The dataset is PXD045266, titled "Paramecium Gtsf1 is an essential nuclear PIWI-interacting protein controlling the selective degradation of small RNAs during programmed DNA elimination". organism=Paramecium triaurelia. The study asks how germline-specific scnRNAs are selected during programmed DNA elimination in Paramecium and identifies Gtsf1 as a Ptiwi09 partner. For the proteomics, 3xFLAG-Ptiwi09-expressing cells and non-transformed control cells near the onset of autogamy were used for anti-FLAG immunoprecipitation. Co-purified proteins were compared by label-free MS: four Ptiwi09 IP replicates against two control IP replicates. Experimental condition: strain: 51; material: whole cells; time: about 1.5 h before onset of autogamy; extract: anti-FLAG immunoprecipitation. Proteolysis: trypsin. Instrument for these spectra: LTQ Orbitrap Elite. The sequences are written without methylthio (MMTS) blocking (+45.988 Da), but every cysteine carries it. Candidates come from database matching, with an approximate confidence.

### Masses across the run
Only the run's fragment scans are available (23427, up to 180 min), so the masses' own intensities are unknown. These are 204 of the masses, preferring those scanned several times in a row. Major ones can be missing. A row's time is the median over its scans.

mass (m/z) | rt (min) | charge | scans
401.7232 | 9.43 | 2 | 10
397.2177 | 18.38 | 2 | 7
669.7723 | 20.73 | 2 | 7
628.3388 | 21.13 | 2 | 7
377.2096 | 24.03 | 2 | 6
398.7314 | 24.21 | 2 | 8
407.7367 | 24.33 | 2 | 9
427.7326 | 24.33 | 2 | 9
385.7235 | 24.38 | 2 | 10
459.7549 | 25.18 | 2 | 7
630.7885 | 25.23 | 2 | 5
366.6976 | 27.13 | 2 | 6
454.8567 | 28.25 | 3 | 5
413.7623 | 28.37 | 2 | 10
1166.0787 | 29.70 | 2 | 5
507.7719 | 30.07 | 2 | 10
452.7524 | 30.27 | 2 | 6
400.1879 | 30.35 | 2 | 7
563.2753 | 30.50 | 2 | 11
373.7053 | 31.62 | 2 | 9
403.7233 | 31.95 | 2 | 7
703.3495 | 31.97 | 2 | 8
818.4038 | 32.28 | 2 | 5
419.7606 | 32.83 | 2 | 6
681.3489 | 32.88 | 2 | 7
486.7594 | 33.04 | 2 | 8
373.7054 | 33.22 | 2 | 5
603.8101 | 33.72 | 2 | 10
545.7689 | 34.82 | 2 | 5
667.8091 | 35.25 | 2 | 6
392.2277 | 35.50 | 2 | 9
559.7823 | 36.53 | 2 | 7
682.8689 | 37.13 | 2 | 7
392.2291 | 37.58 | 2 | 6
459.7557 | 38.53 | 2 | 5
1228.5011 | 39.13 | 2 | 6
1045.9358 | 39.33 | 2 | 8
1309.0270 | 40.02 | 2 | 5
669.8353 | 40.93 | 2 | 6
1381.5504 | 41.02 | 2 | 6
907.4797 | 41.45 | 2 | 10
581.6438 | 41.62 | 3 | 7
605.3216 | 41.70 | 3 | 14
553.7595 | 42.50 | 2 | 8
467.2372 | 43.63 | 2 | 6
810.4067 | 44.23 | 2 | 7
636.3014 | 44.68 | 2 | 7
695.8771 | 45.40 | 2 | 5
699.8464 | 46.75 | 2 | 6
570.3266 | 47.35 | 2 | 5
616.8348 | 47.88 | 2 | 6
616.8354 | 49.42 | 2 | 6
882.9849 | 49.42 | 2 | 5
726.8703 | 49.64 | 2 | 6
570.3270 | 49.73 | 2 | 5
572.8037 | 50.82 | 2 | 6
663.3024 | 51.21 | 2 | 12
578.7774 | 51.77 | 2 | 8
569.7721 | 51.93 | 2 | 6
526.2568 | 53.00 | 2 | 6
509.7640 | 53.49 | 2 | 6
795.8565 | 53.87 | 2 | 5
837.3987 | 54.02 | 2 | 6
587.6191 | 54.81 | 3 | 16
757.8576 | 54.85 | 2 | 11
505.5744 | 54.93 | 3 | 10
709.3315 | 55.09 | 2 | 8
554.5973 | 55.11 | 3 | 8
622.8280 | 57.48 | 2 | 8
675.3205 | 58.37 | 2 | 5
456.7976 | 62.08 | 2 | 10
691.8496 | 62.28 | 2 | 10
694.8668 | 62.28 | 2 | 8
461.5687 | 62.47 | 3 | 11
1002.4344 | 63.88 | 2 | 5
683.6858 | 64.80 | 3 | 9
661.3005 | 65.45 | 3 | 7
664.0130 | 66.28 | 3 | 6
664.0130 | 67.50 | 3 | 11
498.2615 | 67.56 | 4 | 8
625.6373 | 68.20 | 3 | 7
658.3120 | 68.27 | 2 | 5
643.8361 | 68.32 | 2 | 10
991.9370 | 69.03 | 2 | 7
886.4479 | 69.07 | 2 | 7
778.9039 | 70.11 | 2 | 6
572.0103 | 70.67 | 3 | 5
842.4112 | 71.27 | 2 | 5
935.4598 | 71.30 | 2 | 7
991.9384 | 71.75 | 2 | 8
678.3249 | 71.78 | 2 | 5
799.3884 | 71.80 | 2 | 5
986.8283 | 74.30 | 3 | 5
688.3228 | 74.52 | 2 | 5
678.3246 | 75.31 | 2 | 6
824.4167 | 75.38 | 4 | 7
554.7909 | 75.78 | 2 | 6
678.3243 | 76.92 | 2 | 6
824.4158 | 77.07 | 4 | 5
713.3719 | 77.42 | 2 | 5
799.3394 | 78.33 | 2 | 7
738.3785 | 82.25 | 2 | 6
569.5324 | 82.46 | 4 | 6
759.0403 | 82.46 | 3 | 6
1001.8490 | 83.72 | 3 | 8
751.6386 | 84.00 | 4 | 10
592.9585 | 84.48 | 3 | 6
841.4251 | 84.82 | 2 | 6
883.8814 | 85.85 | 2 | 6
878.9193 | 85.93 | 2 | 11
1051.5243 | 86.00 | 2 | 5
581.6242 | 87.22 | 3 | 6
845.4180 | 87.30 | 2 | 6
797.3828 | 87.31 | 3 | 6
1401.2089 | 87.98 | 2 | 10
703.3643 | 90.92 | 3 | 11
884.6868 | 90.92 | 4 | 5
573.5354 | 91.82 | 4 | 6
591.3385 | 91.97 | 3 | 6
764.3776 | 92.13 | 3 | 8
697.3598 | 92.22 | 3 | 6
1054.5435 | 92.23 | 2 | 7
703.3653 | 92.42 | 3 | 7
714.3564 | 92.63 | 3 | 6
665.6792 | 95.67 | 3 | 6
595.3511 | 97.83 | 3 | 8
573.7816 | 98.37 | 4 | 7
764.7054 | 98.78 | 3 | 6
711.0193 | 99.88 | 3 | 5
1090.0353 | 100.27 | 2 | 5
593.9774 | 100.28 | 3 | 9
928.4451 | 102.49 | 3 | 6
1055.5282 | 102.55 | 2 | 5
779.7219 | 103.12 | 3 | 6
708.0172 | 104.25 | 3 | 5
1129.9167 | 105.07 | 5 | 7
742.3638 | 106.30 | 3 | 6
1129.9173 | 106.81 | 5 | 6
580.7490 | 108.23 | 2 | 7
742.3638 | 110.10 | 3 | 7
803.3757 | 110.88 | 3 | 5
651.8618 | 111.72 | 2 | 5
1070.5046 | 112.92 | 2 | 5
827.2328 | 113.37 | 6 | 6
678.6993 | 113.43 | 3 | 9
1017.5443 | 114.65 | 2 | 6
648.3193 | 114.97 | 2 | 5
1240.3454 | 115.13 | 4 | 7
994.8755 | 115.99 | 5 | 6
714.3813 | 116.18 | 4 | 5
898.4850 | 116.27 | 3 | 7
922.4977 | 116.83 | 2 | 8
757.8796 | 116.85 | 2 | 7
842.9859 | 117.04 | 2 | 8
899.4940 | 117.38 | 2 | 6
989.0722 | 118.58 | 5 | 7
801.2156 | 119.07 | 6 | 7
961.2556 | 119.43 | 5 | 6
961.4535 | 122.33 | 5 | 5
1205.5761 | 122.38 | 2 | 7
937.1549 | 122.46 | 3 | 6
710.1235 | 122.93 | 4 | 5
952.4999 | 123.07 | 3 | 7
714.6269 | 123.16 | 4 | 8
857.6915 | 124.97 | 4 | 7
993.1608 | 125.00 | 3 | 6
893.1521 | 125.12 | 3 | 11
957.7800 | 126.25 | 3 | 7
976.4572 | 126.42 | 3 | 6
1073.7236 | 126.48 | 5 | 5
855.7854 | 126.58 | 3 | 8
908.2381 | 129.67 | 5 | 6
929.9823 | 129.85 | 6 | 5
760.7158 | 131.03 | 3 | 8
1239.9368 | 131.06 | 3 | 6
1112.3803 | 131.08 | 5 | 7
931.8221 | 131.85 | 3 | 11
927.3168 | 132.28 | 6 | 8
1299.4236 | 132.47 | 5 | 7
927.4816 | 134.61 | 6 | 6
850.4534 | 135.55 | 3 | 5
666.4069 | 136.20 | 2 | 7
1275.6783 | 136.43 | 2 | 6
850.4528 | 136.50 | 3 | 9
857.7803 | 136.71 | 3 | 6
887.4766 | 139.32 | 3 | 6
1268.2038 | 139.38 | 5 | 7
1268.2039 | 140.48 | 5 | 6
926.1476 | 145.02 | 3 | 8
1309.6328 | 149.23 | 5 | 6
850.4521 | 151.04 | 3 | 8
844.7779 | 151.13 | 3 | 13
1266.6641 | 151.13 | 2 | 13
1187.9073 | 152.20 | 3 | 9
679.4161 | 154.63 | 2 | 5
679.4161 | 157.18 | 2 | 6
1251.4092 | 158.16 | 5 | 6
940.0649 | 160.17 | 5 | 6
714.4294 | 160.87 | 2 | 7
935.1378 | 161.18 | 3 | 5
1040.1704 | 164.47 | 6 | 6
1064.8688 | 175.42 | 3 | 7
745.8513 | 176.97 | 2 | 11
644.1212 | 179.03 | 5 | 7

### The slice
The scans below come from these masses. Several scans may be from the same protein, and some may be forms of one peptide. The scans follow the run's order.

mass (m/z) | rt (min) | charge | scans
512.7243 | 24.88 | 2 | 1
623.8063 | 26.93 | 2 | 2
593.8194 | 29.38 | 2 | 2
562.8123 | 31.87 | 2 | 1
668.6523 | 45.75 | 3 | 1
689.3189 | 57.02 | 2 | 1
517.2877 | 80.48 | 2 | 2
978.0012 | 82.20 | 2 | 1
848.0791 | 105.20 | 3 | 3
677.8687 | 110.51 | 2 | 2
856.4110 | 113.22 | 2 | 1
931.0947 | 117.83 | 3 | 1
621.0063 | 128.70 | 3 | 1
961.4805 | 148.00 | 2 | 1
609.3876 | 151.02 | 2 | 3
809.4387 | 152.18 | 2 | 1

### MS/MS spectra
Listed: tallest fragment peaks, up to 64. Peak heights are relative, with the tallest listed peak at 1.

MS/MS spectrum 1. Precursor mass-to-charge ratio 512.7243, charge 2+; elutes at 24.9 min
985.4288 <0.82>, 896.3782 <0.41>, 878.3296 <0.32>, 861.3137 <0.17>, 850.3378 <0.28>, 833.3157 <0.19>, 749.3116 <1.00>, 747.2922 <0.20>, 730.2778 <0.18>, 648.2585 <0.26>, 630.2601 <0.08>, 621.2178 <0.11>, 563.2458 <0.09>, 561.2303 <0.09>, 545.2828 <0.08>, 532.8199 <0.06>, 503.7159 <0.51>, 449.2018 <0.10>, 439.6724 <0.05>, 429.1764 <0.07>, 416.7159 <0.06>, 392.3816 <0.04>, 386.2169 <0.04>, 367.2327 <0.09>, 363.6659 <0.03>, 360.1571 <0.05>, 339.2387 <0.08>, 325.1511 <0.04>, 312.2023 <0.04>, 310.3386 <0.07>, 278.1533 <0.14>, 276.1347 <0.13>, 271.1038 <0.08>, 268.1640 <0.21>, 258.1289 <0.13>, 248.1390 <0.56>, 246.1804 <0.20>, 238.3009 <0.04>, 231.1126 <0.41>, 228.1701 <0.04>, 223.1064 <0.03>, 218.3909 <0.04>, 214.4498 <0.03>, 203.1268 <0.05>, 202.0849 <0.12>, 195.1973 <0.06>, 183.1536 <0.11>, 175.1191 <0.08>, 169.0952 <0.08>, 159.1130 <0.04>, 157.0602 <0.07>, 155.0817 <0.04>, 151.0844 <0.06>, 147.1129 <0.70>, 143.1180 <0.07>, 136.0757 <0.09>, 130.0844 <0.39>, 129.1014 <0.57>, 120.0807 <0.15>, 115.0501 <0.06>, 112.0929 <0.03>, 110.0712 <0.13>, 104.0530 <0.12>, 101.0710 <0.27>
Suggested sequence: no confident match

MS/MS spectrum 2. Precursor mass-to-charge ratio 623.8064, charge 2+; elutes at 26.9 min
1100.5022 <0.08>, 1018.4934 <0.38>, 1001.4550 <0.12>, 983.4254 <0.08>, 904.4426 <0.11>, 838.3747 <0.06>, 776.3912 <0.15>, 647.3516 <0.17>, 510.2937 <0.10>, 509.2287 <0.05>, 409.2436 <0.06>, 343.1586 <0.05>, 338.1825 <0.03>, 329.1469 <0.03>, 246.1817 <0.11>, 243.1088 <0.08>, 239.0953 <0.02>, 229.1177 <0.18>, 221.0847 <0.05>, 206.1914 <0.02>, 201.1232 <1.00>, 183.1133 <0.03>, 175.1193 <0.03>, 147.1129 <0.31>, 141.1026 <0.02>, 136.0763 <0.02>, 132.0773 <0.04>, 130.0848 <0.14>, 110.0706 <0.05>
Suggested sequence: DINQEHTYVK
Reliability: 0.99
From: Transmembrane protein (POCTA_138.1.T0430017, A0A8S1UHE5, Paramecium octaurelia)
Annotation: a_2 (201.12), y_8 (1018.49), y_1 (147.11), b_2 (229.12), y_5 (647.35), y_6 (776.39), y_1-NH3 (130.08), y_8-NH3 (1001.46), y_7 (904.44), y_2 (246.18), y_4 (510.29), internal NQ (243.11), b_8-H2O (983.43), b_9 (1100.50), b_7 (838.37), y_3 (409.24), b_3 (343.16), imm(H) (110.07), imm(Y) (136.08)

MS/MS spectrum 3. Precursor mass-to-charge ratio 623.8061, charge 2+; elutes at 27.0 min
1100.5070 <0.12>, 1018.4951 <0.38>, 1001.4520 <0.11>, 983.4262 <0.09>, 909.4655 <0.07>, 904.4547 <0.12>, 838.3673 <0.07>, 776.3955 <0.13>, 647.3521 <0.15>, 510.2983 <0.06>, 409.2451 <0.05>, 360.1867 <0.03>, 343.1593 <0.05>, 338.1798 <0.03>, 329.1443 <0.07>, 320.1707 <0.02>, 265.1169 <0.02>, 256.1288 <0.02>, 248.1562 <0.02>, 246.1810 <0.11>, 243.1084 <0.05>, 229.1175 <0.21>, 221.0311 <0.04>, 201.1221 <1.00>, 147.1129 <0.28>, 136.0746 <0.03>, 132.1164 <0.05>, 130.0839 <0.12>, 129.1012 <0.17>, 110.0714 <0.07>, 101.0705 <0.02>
Same precursor as scan 2 and at about the same time. Recurring here: scan 2's y_1, y_2, y_3, y_4, y_5, y_6, y_7 and y_8.
Suggested sequence: DINQEHTYVK
Reliability: 0.99
From: Transmembrane protein (POCTA_138.1.T0430017, A0A8S1UHE5, Paramecium octaurelia)
Annotation: a_2 (201.12), y_8 (1018.50), y_1 (147.11), b_2 (229.12), y_1-H2O (129.10), y_5 (647.35), y_6 (776.40), y_7 (904.45), b_9 (1100.51), y_1-NH3 (130.08), y_2 (246.18), b_8-H2O (983.43), imm(H) (110.07), b_7 (838.37), y_4 (510.30), y_3 (409.25), internal NQ (243.11), b_3 (343.16), imm(Y) (136.07), imm(Q) (101.07), internal TY (265.12)

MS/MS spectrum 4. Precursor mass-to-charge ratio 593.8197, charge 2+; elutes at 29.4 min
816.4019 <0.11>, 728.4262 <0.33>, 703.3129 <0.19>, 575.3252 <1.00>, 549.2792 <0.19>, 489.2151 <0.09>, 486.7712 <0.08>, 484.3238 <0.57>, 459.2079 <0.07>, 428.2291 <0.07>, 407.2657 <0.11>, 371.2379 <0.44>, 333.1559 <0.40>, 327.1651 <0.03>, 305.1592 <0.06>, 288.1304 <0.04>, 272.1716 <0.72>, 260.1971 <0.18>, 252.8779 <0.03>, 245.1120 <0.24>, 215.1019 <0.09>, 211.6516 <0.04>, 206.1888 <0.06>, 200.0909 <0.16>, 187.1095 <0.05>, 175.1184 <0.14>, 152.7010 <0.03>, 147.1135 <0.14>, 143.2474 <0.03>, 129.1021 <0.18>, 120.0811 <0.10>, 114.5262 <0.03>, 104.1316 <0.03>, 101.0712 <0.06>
Suggested sequence: no peptide assigned

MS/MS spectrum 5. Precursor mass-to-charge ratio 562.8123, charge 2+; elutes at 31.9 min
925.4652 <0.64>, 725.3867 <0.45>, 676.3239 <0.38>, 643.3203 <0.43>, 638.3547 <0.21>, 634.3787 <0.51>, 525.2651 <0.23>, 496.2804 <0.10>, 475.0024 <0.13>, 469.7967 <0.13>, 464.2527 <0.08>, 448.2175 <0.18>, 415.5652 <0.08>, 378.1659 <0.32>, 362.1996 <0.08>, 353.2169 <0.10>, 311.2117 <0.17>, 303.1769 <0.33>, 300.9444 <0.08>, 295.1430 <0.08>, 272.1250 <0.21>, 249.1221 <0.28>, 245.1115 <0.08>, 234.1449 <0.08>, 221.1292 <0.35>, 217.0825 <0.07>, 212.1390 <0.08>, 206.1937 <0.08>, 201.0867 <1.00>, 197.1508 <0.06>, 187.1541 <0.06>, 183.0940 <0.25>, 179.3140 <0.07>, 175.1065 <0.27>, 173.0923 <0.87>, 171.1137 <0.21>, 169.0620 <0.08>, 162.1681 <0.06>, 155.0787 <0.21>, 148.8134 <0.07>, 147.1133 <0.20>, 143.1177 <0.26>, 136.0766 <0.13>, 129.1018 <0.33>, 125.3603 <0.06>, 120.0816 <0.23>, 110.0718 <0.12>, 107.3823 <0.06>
Suggested sequence: unknown
A peptide near this m/z would explain some peaks: AEAESLYQSK (2+, m/z 563.28): y_1 (147.11), b_2 (201.09), y_2 (234.14), b_3 (272.13), y_4 (525.27), y_5 (638.35), y_6 (725.39), y_8 (925.47)

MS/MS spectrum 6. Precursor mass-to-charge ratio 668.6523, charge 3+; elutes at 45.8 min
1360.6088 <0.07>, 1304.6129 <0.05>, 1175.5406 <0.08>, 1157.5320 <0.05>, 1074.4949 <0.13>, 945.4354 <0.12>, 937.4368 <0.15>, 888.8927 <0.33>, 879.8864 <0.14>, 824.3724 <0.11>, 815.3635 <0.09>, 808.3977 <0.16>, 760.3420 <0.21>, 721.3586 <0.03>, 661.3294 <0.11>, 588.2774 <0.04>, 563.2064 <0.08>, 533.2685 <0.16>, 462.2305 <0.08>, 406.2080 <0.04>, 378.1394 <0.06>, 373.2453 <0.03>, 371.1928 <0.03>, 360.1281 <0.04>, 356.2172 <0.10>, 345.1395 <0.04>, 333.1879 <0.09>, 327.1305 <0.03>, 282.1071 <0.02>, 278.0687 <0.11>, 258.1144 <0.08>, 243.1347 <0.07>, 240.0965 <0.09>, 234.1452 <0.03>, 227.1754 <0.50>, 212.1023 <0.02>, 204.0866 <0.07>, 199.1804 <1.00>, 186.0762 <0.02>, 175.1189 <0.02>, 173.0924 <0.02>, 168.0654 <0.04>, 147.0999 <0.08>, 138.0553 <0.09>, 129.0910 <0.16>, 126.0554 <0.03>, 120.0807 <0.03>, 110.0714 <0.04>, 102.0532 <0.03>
Suggested sequence: LLEQSQETHEFQAETGR at M+1
Reliability: 0.90
Annotation: a_2 (199.18), b_2 (227.18), y_15^2 (888.89), y_13^2 (760.34), y_7 (808.40), y_5 (533.27), y_8 (937.44), y_15-H2O^2 (879.89), y_9 (1074.49), y_16^2 (945.44), y_6 (661.33), y_14^2 (824.37), b_3 (356.22), y_3 (333.19), y_14-H2O^2 (815.36), y_4 (462.23), y_10 (1175.54), internal LE (243.13), y_10-H2O (1157.53), y_10^2 (588.28), imm(H) (110.07), internal EQS (345.14), internal EQS-H2O (327.13), imm(F) (120.08), internal LEQ (371.19), y_1 (175.12)

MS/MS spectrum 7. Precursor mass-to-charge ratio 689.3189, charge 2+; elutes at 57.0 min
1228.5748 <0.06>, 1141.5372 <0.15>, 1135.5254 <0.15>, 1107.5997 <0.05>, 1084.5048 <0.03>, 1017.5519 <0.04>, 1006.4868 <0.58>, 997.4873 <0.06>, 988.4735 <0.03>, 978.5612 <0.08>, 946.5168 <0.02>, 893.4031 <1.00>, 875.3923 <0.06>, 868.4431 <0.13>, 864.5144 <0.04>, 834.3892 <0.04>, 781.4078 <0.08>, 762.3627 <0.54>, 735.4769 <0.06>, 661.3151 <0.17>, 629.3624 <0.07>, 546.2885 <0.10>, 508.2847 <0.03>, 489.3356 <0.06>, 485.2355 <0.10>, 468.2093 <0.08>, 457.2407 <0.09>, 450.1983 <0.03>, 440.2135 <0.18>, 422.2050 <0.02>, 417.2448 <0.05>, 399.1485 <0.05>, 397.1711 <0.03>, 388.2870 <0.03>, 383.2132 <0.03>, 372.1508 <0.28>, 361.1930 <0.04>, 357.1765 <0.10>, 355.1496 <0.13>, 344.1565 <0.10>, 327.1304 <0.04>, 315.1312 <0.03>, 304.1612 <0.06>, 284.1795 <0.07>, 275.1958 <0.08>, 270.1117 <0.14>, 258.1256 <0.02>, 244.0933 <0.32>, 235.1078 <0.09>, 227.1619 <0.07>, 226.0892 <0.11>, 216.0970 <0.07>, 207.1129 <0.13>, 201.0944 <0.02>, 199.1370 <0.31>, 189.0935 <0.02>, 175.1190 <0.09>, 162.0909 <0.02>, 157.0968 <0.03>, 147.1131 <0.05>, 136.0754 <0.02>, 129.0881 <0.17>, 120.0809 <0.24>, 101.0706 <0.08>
Suggested sequence: GANELMTDEIER
Reliability: 0.99
From: T-complex protein 1 subunit alpha (POCTA_138.1.T0600038, A0A8S1V8L0, Paramecium octaurelia)
Annotation: y_7 (893.40), y_8 (1006.49), y_6 (762.36), internal NE (244.09), b_4 (372.15), y_5 (661.32), y_9 (1135.53), a_4 (344.16), internal NEL (357.18), y_4 (546.29), b_5 (485.24), a_5 (457.24), y_1 (175.12), a_2 (101.07), b_5-NH3 (468.21), internal NE-CO (216.10), y_2 (304.16), y_7-H2O (875.39), y_3 (417.24), internal ANE (315.13), y_8-H2O (988.47)

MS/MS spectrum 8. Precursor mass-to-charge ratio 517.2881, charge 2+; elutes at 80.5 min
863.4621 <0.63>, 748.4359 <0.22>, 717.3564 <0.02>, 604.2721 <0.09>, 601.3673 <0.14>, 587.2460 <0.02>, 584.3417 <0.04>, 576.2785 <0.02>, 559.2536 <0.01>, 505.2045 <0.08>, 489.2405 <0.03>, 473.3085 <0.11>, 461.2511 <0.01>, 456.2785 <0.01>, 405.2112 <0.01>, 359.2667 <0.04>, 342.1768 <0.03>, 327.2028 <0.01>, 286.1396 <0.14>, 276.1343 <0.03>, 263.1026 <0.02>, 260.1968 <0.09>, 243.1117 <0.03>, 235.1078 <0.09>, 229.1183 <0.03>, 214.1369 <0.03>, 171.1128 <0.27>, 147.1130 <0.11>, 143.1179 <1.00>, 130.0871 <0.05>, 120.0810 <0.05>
Suggested sequence: GLDFQNVLK
Reliability: 0.99
From: Uncharacterized protein (POCTA_138.1.T1390112, A0A8S1XZ96, Paramecium octaurelia)
Annotation: a_2 (143.12), y_7 (863.46), b_2 (171.11), y_6 (748.44), b_3 (286.14), y_5 (601.37), y_1 (147.11), y_4 (473.31), y_2 (260.20), internal DF-CO (235.11), internal DFQN (505.20), imm(F) (120.08), y_1-NH3 (130.09), y_5-NH3 (584.34), y_3 (359.27), internal LD (229.12), internal QNV (342.18), internal FQ (276.13), internal DF (263.10), y_4-NH3 (456.28), internal NVL (327.20)

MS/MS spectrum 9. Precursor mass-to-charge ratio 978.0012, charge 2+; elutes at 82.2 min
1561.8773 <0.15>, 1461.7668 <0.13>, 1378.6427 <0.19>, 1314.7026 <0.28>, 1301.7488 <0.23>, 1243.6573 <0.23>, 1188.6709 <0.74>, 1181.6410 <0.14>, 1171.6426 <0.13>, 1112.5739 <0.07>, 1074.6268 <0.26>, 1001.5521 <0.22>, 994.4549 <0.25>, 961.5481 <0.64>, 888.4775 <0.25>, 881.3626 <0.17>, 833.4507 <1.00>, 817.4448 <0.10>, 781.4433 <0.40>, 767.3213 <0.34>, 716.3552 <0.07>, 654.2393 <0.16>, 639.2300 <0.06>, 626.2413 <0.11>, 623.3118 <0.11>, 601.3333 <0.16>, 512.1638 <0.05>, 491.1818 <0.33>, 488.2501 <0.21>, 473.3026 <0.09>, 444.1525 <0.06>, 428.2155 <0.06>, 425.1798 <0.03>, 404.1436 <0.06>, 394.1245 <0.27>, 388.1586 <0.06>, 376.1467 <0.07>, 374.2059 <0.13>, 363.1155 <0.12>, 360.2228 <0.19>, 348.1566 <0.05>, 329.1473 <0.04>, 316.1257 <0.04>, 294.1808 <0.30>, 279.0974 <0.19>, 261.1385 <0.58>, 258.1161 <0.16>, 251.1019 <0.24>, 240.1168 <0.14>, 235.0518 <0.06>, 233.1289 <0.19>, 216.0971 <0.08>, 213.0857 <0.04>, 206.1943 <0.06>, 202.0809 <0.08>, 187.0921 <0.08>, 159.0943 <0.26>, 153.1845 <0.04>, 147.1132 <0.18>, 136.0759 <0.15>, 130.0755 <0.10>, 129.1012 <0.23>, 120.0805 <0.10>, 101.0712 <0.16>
Suggested sequence: DYDPYLNIKPINSQFK
Reliability: 0.99
From: F-box/LRR-repeat protein 15-like leucin rich repeat domain-containing protein (POCTA_138.1.T0470030, A0A8S1UPE8, Paramecium octaurelia)
Annotation: y_7 (833.45), y_10 (1188.67), y_8 (961.55), y_13^2 (781.44), b_6 (767.32), b_4 (491.18), y_2 (294.18), b_3 (394.12), y_9 (1074.63), b_8 (994.45), a_2 (251.10), y_11 (1301.75), y_1-H2O (129.10), internal PYLN (488.25), b_2 (279.10), y_1 (147.11), b_7 (881.36), b_5 (654.24), imm(Q) (101.07), internal PYLNI (601.33), y_13 (1561.88), imm(Y) (136.08), y_10-NH3 (1171.64), internal PYL (374.21), y_5 (623.31), a_5 (626.24), imm(F) (120.08), internal NS (202.08), internal SQ (216.10), internal YDP (376.15), internal DP (213.09)

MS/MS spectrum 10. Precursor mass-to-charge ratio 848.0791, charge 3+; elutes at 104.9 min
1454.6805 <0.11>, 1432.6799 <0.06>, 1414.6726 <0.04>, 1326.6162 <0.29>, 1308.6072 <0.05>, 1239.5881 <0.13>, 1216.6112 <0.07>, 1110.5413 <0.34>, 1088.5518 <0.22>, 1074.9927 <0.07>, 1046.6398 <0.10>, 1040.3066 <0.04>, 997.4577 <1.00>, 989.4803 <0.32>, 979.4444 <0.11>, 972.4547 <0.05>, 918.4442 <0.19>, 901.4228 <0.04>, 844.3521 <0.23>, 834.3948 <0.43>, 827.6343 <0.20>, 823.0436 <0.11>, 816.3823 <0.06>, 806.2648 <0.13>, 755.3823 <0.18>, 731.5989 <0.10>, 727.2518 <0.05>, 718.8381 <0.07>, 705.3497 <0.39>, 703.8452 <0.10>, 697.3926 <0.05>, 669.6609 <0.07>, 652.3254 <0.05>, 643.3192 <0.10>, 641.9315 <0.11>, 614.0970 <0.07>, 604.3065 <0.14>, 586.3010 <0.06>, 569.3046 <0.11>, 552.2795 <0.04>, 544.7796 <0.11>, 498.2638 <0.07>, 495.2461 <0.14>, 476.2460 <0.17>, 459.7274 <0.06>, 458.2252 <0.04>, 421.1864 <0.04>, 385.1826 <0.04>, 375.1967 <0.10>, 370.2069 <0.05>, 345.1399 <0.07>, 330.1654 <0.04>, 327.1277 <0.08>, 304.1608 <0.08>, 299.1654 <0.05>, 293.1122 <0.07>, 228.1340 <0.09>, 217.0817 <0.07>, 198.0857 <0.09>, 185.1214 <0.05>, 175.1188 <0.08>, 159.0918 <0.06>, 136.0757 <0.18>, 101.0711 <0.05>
Suggested sequence: LAGQQAWYAVQSEIYETQTAER
Reliability: 0.99
From: Uncharacterized protein (POCTA_138.1.T0460312, A0A8S1UJX9, Paramecium octaurelia)
Annotation: y_8 (997.46), y_7 (834.39), y_6 (705.35), y_9 (1110.54), b_9 (989.48), y_11 (1326.62), b_10 (1088.55), b_8 (918.44), imm(Y) (136.08), b_7 (755.38), y_4 (476.25), y_5 (604.31), y_10 (1239.59), b_6 (569.30), y_12 (1454.68), y_8-H2O (979.44), y_3 (375.20), internal VQ (228.13), y_1 (175.12), internal QSE-H2O (327.13), y_2 (304.16), b_11 (1216.61), y_12-H2O^2 (718.84), internal SE (217.08), internal YE (293.11), internal QSE (345.14), b_5 (498.26), y_7-H2O (816.38), b_13 (1432.68), imm(W) (159.09), imm(Q) (101.07), y_11-H2O (1308.61), b_9-NH3 (972.45), b_4 (370.21), b_8-NH3 (901.42), b_13-H2O (1414.67), internal SEI (330.17), internal QSEI (458.23), internal AGQQ (385.18), b_6-NH3 (552.28), internal AWY (421.19)

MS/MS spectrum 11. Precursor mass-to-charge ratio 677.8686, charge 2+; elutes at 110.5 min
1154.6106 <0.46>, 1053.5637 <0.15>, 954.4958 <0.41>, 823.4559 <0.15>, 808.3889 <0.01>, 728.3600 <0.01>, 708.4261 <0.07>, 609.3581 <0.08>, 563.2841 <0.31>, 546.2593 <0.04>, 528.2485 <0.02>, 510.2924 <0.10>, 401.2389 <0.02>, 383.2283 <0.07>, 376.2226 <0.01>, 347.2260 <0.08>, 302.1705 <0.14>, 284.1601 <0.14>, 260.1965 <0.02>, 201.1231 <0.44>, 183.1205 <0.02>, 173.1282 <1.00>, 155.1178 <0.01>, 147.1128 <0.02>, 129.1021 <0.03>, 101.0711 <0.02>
Suggested sequence: TVTVMDVVYSLK
Reliability: 0.99
From: Histone H4 (POCTA_138.1.T0040304, A0A8S1S7E7, Paramecium octaurelia)
Annotation: a_2 (173.13), y_10 (1154.61), b_2 (201.12), y_8 (954.50), y_9 (1053.56), y_7 (823.46), b_3 (302.17), b_3-H2O (284.16), y_4 (510.29), y_3 (347.23), y_5 (609.36), b_4-H2O (383.23), y_6 (708.43), y_1-H2O (129.10), y_2 (260.20), b_4 (401.24), y_1 (147.11), b_7-H2O (728.36)

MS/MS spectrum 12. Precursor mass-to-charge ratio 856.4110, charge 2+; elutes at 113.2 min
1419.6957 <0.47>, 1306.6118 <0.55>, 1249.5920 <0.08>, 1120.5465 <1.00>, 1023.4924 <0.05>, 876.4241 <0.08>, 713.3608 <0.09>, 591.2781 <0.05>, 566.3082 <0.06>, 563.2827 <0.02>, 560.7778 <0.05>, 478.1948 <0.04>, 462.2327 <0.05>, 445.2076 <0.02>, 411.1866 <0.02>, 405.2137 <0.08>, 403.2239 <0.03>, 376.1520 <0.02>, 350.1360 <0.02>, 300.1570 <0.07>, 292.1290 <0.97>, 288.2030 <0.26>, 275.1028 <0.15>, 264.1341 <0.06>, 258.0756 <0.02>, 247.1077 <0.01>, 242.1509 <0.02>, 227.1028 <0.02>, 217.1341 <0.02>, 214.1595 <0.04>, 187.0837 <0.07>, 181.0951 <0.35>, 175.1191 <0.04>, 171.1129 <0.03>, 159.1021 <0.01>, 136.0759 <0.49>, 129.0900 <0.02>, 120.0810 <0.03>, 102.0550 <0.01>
Suggested sequence: YQIGEPFYFYDLR at M+1
Reliability: 0.99
From: Transmembrane protein (POCTA_138.1.T0430017, A0A8S1UHE5, Paramecium octaurelia)
Annotation: y_8 (1120.55), b_2 (292.13), y_10 (1306.61), imm(Y) (136.08), y_11 (1419.70), y_2 (288.20), b_2-NH3 (275.10), y_5 (713.36), y_9 (1249.59), y_6 (876.42), b_3 (405.21), internal IGE (300.16), a_2 (264.13), b_4 (462.23), y_8^2 (560.78), b_5 (591.28), y_7 (1023.49), y_1 (175.12), imm(F) (120.08), internal IG (171.11), a_5 (563.28), b_4-NH3 (445.21), internal QI (242.15), internal EP (227.10), imm(E) (102.06)

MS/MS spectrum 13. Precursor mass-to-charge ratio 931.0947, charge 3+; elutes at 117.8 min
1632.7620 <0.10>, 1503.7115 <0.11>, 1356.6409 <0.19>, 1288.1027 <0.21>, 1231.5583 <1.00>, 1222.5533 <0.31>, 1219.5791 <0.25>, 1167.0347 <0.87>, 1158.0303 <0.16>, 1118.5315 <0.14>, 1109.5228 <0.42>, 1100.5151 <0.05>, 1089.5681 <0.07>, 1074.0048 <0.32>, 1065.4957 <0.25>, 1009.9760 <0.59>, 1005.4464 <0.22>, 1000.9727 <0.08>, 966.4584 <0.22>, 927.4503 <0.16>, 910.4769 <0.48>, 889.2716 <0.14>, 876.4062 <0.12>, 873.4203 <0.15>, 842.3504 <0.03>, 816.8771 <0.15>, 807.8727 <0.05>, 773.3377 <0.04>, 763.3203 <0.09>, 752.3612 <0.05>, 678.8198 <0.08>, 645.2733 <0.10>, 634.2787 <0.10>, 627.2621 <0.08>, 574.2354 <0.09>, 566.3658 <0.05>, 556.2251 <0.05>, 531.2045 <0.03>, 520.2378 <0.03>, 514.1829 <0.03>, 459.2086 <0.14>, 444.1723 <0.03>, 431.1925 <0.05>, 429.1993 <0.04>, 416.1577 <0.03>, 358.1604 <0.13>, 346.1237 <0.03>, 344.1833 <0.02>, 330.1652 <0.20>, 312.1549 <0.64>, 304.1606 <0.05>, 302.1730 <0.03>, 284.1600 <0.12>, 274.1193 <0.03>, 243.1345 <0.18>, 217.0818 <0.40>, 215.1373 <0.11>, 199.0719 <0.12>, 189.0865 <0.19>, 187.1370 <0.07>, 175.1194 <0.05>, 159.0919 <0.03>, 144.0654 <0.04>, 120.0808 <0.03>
Suggested sequence: DTIEDAQSWIEFHTLELENSEER
Reliability: 0.99
From: Uncharacterized protein (POCTA_138.1.T0460312, A0A8S1UJX9, Paramecium octaurelia)
Annotation: y_20^2 (1231.56), y_19^2 (1167.03), b_3-H2O (312.15), y_16^2 (1009.98), y_18^2 (1109.52), b_2 (217.08), y_17^2 (1074.00), y_20-H2O^2 (1222.55), y_10 (1219.58), y_17-NH3^2 (1065.50), y_15^2 (966.46), y_8 (1005.45), y_21^2 (1288.10), b_3 (330.17), y_11 (1356.64), a_2 (189.09), internal IE (243.13), y_19-H2O^2 (1158.03), y_14^2 (873.42), y_13^2 (816.88), b_4 (459.21), y_9 (1118.53), internal IED (358.16), y_7 (876.41), b_2-H2O (199.07), y_12 (1503.71), internal TI (215.14), y_13 (1632.76), b_6 (645.27), y_5 (634.28), b_5 (574.24), y_6 (763.32), y_11^2 (678.82), b_6-H2O (627.26), y_16-H2O^2 (1000.97), y_12^2 (752.36), y_2 (304.16), y_9-H2O (1100.52), b_5-H2O (556.23), y_1 (175.12), y_13-H2O^2 (807.87), internal IEDA (429.20), b_7 (773.34), imm(W) (159.09), internal EDAQ (444.17), a_3 (302.17), internal SEE (346.12), b_8-H2O (842.35), imm(F) (120.08), internal SW (274.12), y_4 (520.24), internal TIE (344.18)

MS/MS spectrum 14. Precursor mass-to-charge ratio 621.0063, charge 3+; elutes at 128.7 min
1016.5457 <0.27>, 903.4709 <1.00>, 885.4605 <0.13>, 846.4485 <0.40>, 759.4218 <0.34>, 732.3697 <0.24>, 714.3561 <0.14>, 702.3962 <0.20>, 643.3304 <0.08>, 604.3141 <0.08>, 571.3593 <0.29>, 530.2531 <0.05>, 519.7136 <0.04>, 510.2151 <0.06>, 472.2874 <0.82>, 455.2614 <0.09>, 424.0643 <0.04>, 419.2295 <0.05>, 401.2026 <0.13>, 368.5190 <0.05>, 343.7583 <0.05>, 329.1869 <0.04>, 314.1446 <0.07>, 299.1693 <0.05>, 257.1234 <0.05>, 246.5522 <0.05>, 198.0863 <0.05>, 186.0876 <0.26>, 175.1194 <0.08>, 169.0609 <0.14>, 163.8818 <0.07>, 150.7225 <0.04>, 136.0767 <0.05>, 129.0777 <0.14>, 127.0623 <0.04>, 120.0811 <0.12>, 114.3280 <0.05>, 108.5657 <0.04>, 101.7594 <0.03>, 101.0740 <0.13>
Suggested sequence: GQQSFLAILGSGMVPLSR
Reliability: 0.99
From: SAC domain-containing protein (POCTA_138.1.T0470155, A0A8S1UP48, Paramecium octaurelia)
Annotation: y_9 (903.47), y_4 (472.29), y_8 (846.45), y_7 (759.42), y_5 (571.36), y_10 (1016.55), b_2 (186.09), b_7 (732.37), y_6 (702.40), b_2-NH3 (169.06), b_7-H2O (714.36), y_9-H2O (885.46), imm(F) (120.08), y_4-NH3 (455.26), y_1 (175.12), b_6-H2O (643.33), b_3 (314.14), internal SFLA (419.23), internal QQ (257.12)

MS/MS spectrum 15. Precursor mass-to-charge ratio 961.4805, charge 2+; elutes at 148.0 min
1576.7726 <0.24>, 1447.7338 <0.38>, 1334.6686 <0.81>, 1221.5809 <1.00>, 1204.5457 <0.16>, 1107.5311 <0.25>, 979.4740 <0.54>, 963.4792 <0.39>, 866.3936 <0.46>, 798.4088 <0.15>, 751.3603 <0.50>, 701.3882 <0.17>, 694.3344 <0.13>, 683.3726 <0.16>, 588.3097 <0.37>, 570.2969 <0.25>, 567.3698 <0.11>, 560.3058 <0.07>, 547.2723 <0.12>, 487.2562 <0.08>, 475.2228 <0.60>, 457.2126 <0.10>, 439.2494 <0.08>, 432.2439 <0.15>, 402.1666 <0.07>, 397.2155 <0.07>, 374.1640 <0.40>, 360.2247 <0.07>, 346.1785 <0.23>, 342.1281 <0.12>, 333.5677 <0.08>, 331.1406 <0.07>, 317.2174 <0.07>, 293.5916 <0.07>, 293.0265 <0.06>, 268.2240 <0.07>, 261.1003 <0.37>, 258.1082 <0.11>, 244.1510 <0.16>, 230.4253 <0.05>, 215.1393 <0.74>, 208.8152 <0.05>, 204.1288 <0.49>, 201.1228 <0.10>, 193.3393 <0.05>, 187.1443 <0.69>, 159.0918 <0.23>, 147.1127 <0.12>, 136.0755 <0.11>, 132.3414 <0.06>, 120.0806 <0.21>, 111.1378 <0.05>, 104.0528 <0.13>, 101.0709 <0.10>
Suggested sequence: TLMELLNQLDGFDDLGK
Reliability: 0.99
From: AAA+ ATPase domain-containing protein (POCTA_138.1.T0470100, A0A8S1UPS3, Paramecium octaurelia)
Annotation: y_11 (1221.58), y_12 (1334.67), b_2 (215.14), a_2 (187.14), b_4 (475.22), y_9 (979.47), y_7 (751.36), y_8 (866.39), y_13 (1447.73), b_5 (588.31), y_10 (1107.53), b_5-H2O (570.30), y_14 (1576.77), b_3 (346.18), imm(F) (120.08), b_6 (701.39), y_11-NH3 (1204.55), b_6-H2O (683.37), y_4 (432.24), b_7-NH3 (798.41), imm(M) (104.05), y_6 (694.33), y_5 (547.27), y_1 (147.11), imm(Q) (101.07), b_4-H2O (457.21), internal LMEL (487.26), y_3 (317.22)

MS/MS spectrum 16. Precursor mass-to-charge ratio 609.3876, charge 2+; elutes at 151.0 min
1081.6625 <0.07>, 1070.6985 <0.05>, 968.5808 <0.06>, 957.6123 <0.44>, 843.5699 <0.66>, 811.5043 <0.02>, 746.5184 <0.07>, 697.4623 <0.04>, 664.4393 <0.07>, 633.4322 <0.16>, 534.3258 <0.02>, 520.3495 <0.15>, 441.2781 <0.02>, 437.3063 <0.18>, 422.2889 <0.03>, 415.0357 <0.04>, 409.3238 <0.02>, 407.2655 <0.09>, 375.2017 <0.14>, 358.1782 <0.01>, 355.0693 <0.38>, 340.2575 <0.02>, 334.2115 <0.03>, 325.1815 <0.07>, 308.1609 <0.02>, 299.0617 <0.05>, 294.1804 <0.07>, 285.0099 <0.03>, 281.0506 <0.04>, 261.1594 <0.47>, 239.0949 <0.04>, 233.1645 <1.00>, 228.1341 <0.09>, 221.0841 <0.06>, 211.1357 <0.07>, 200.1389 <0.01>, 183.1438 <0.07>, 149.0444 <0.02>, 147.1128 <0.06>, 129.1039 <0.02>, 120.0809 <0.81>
Suggested sequence: FLNPIILLFK
Reliability: 0.99
From: SAC domain-containing protein (POCTA_138.1.T0470155, A0A8S1UP48, Paramecium octaurelia)
Annotation: a_2 (233.16), imm(F) (120.08), y_7 (843.57), b_2 (261.16), y_8 (957.61), y_5 (633.43), y_4 (520.35), b_3 (375.20), y_3 (407.27), internal LN (228.13), y_6 (746.52), y_2 (294.18), y_1 (147.11), y_9 (1070.70), internal PIILLF (697.46), y_7^2 (422.29), b_7 (811.50), internal IIL (340.26), y_1-H2O (129.10), b_3-NH3 (358.18), internal LN-CO (200.14)

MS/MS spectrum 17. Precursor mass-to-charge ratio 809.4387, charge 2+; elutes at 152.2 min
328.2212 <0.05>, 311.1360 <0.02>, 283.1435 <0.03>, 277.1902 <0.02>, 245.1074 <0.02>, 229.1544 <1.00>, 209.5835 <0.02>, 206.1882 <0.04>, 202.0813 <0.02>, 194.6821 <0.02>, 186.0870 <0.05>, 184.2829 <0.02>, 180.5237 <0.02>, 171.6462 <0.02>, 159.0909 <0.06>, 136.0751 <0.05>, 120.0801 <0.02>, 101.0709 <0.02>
Suggested sequence: GQQSFLAILGSGMVPL
Reliability: 0.35
Also possible: none of these (confidence 0.65)
From: SAC domain-containing protein (POCTA_138.1.T0470155, A0A8S1UP48, Paramecium octaurelia), if the peptide is right
Annotation: y_2 (229.15), y_3 (328.22), b_2 (186.09), internal GSG (202.08), imm(F) (120.08), imm(Q) (101.07)

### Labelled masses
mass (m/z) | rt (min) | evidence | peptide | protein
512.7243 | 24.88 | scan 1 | not assigned | -
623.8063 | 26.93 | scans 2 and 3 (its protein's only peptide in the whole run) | DINQEHTYVK | Transmembrane protein (A0A8S1UHE5) (rests on one peptide)
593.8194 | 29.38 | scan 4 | not assigned | -
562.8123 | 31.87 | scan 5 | not assigned | -
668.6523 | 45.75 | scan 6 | LLEQSQETHEFQAETGR at M+1 | -
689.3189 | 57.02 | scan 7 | GANELMTDEIER | T-complex protein 1 subunit alpha (A0A8S1V8L0)
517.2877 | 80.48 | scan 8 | GLDFQNVLK | Uncharacterized protein (A0A8S1XZ96)
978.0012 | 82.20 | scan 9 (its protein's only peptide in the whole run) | DYDPYLNIKPINSQFK | F-box/LRR-repeat protein 15-like leucin rich repeat domain-containing protein (A0A8S1UPE8) (rests on one peptide)
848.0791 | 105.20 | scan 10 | LAGQQAWYAVQSEIYETQTAER | Uncharacterized protein (A0A8S1UJX9)
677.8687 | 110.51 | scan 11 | TVTVMDVVYSLK | Histone H4 (A0A8S1S7E7)
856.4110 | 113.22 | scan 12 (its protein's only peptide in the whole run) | YQIGEPFYFYDLR at M+1 | Transmembrane protein (A0A8S1UHE5) (rests on one peptide)
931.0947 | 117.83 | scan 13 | DTIEDAQSWIEFHTLELENSEER | Uncharacterized protein (A0A8S1UJX9)
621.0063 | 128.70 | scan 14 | GQQSFLAILGSGMVPLSR | SAC domain-containing protein (A0A8S1UP48)
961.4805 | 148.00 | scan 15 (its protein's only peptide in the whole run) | TLMELLNQLDGFDDLGK | AAA+ ATPase domain-containing protein (A0A8S1UPS3) (rests on one peptide)
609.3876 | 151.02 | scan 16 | FLNPIILLFK | SAC domain-containing protein (A0A8S1UP48)
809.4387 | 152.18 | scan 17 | GQQSFLAILGSGMVPL (only a guess) | SAC domain-containing protein (A0A8S1UP48), if the peptide is right

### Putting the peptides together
- Scans 2, 3 and 12: 2 peptides of Transmembrane protein (POCTA_138.1.T0430017, A0A8S1UHE5, Paramecium octaurelia). These scans cover residues 47-56 and 234-246 of its 277 residues.
- Scans 10 and 13: 2 peptides of Uncharacterized protein (POCTA_138.1.T0460312, A0A8S1UJX9, Paramecium octaurelia). These scans cover residues 286-330 of its 359 residues.
- Scans 14 and 16: 2 peptides of SAC domain-containing protein (POCTA_138.1.T0470155, A0A8S1UP48, Paramecium octaurelia). These scans cover residues 436-445 and 472-489 of its 1095 residues. Scan 17 may belong here too.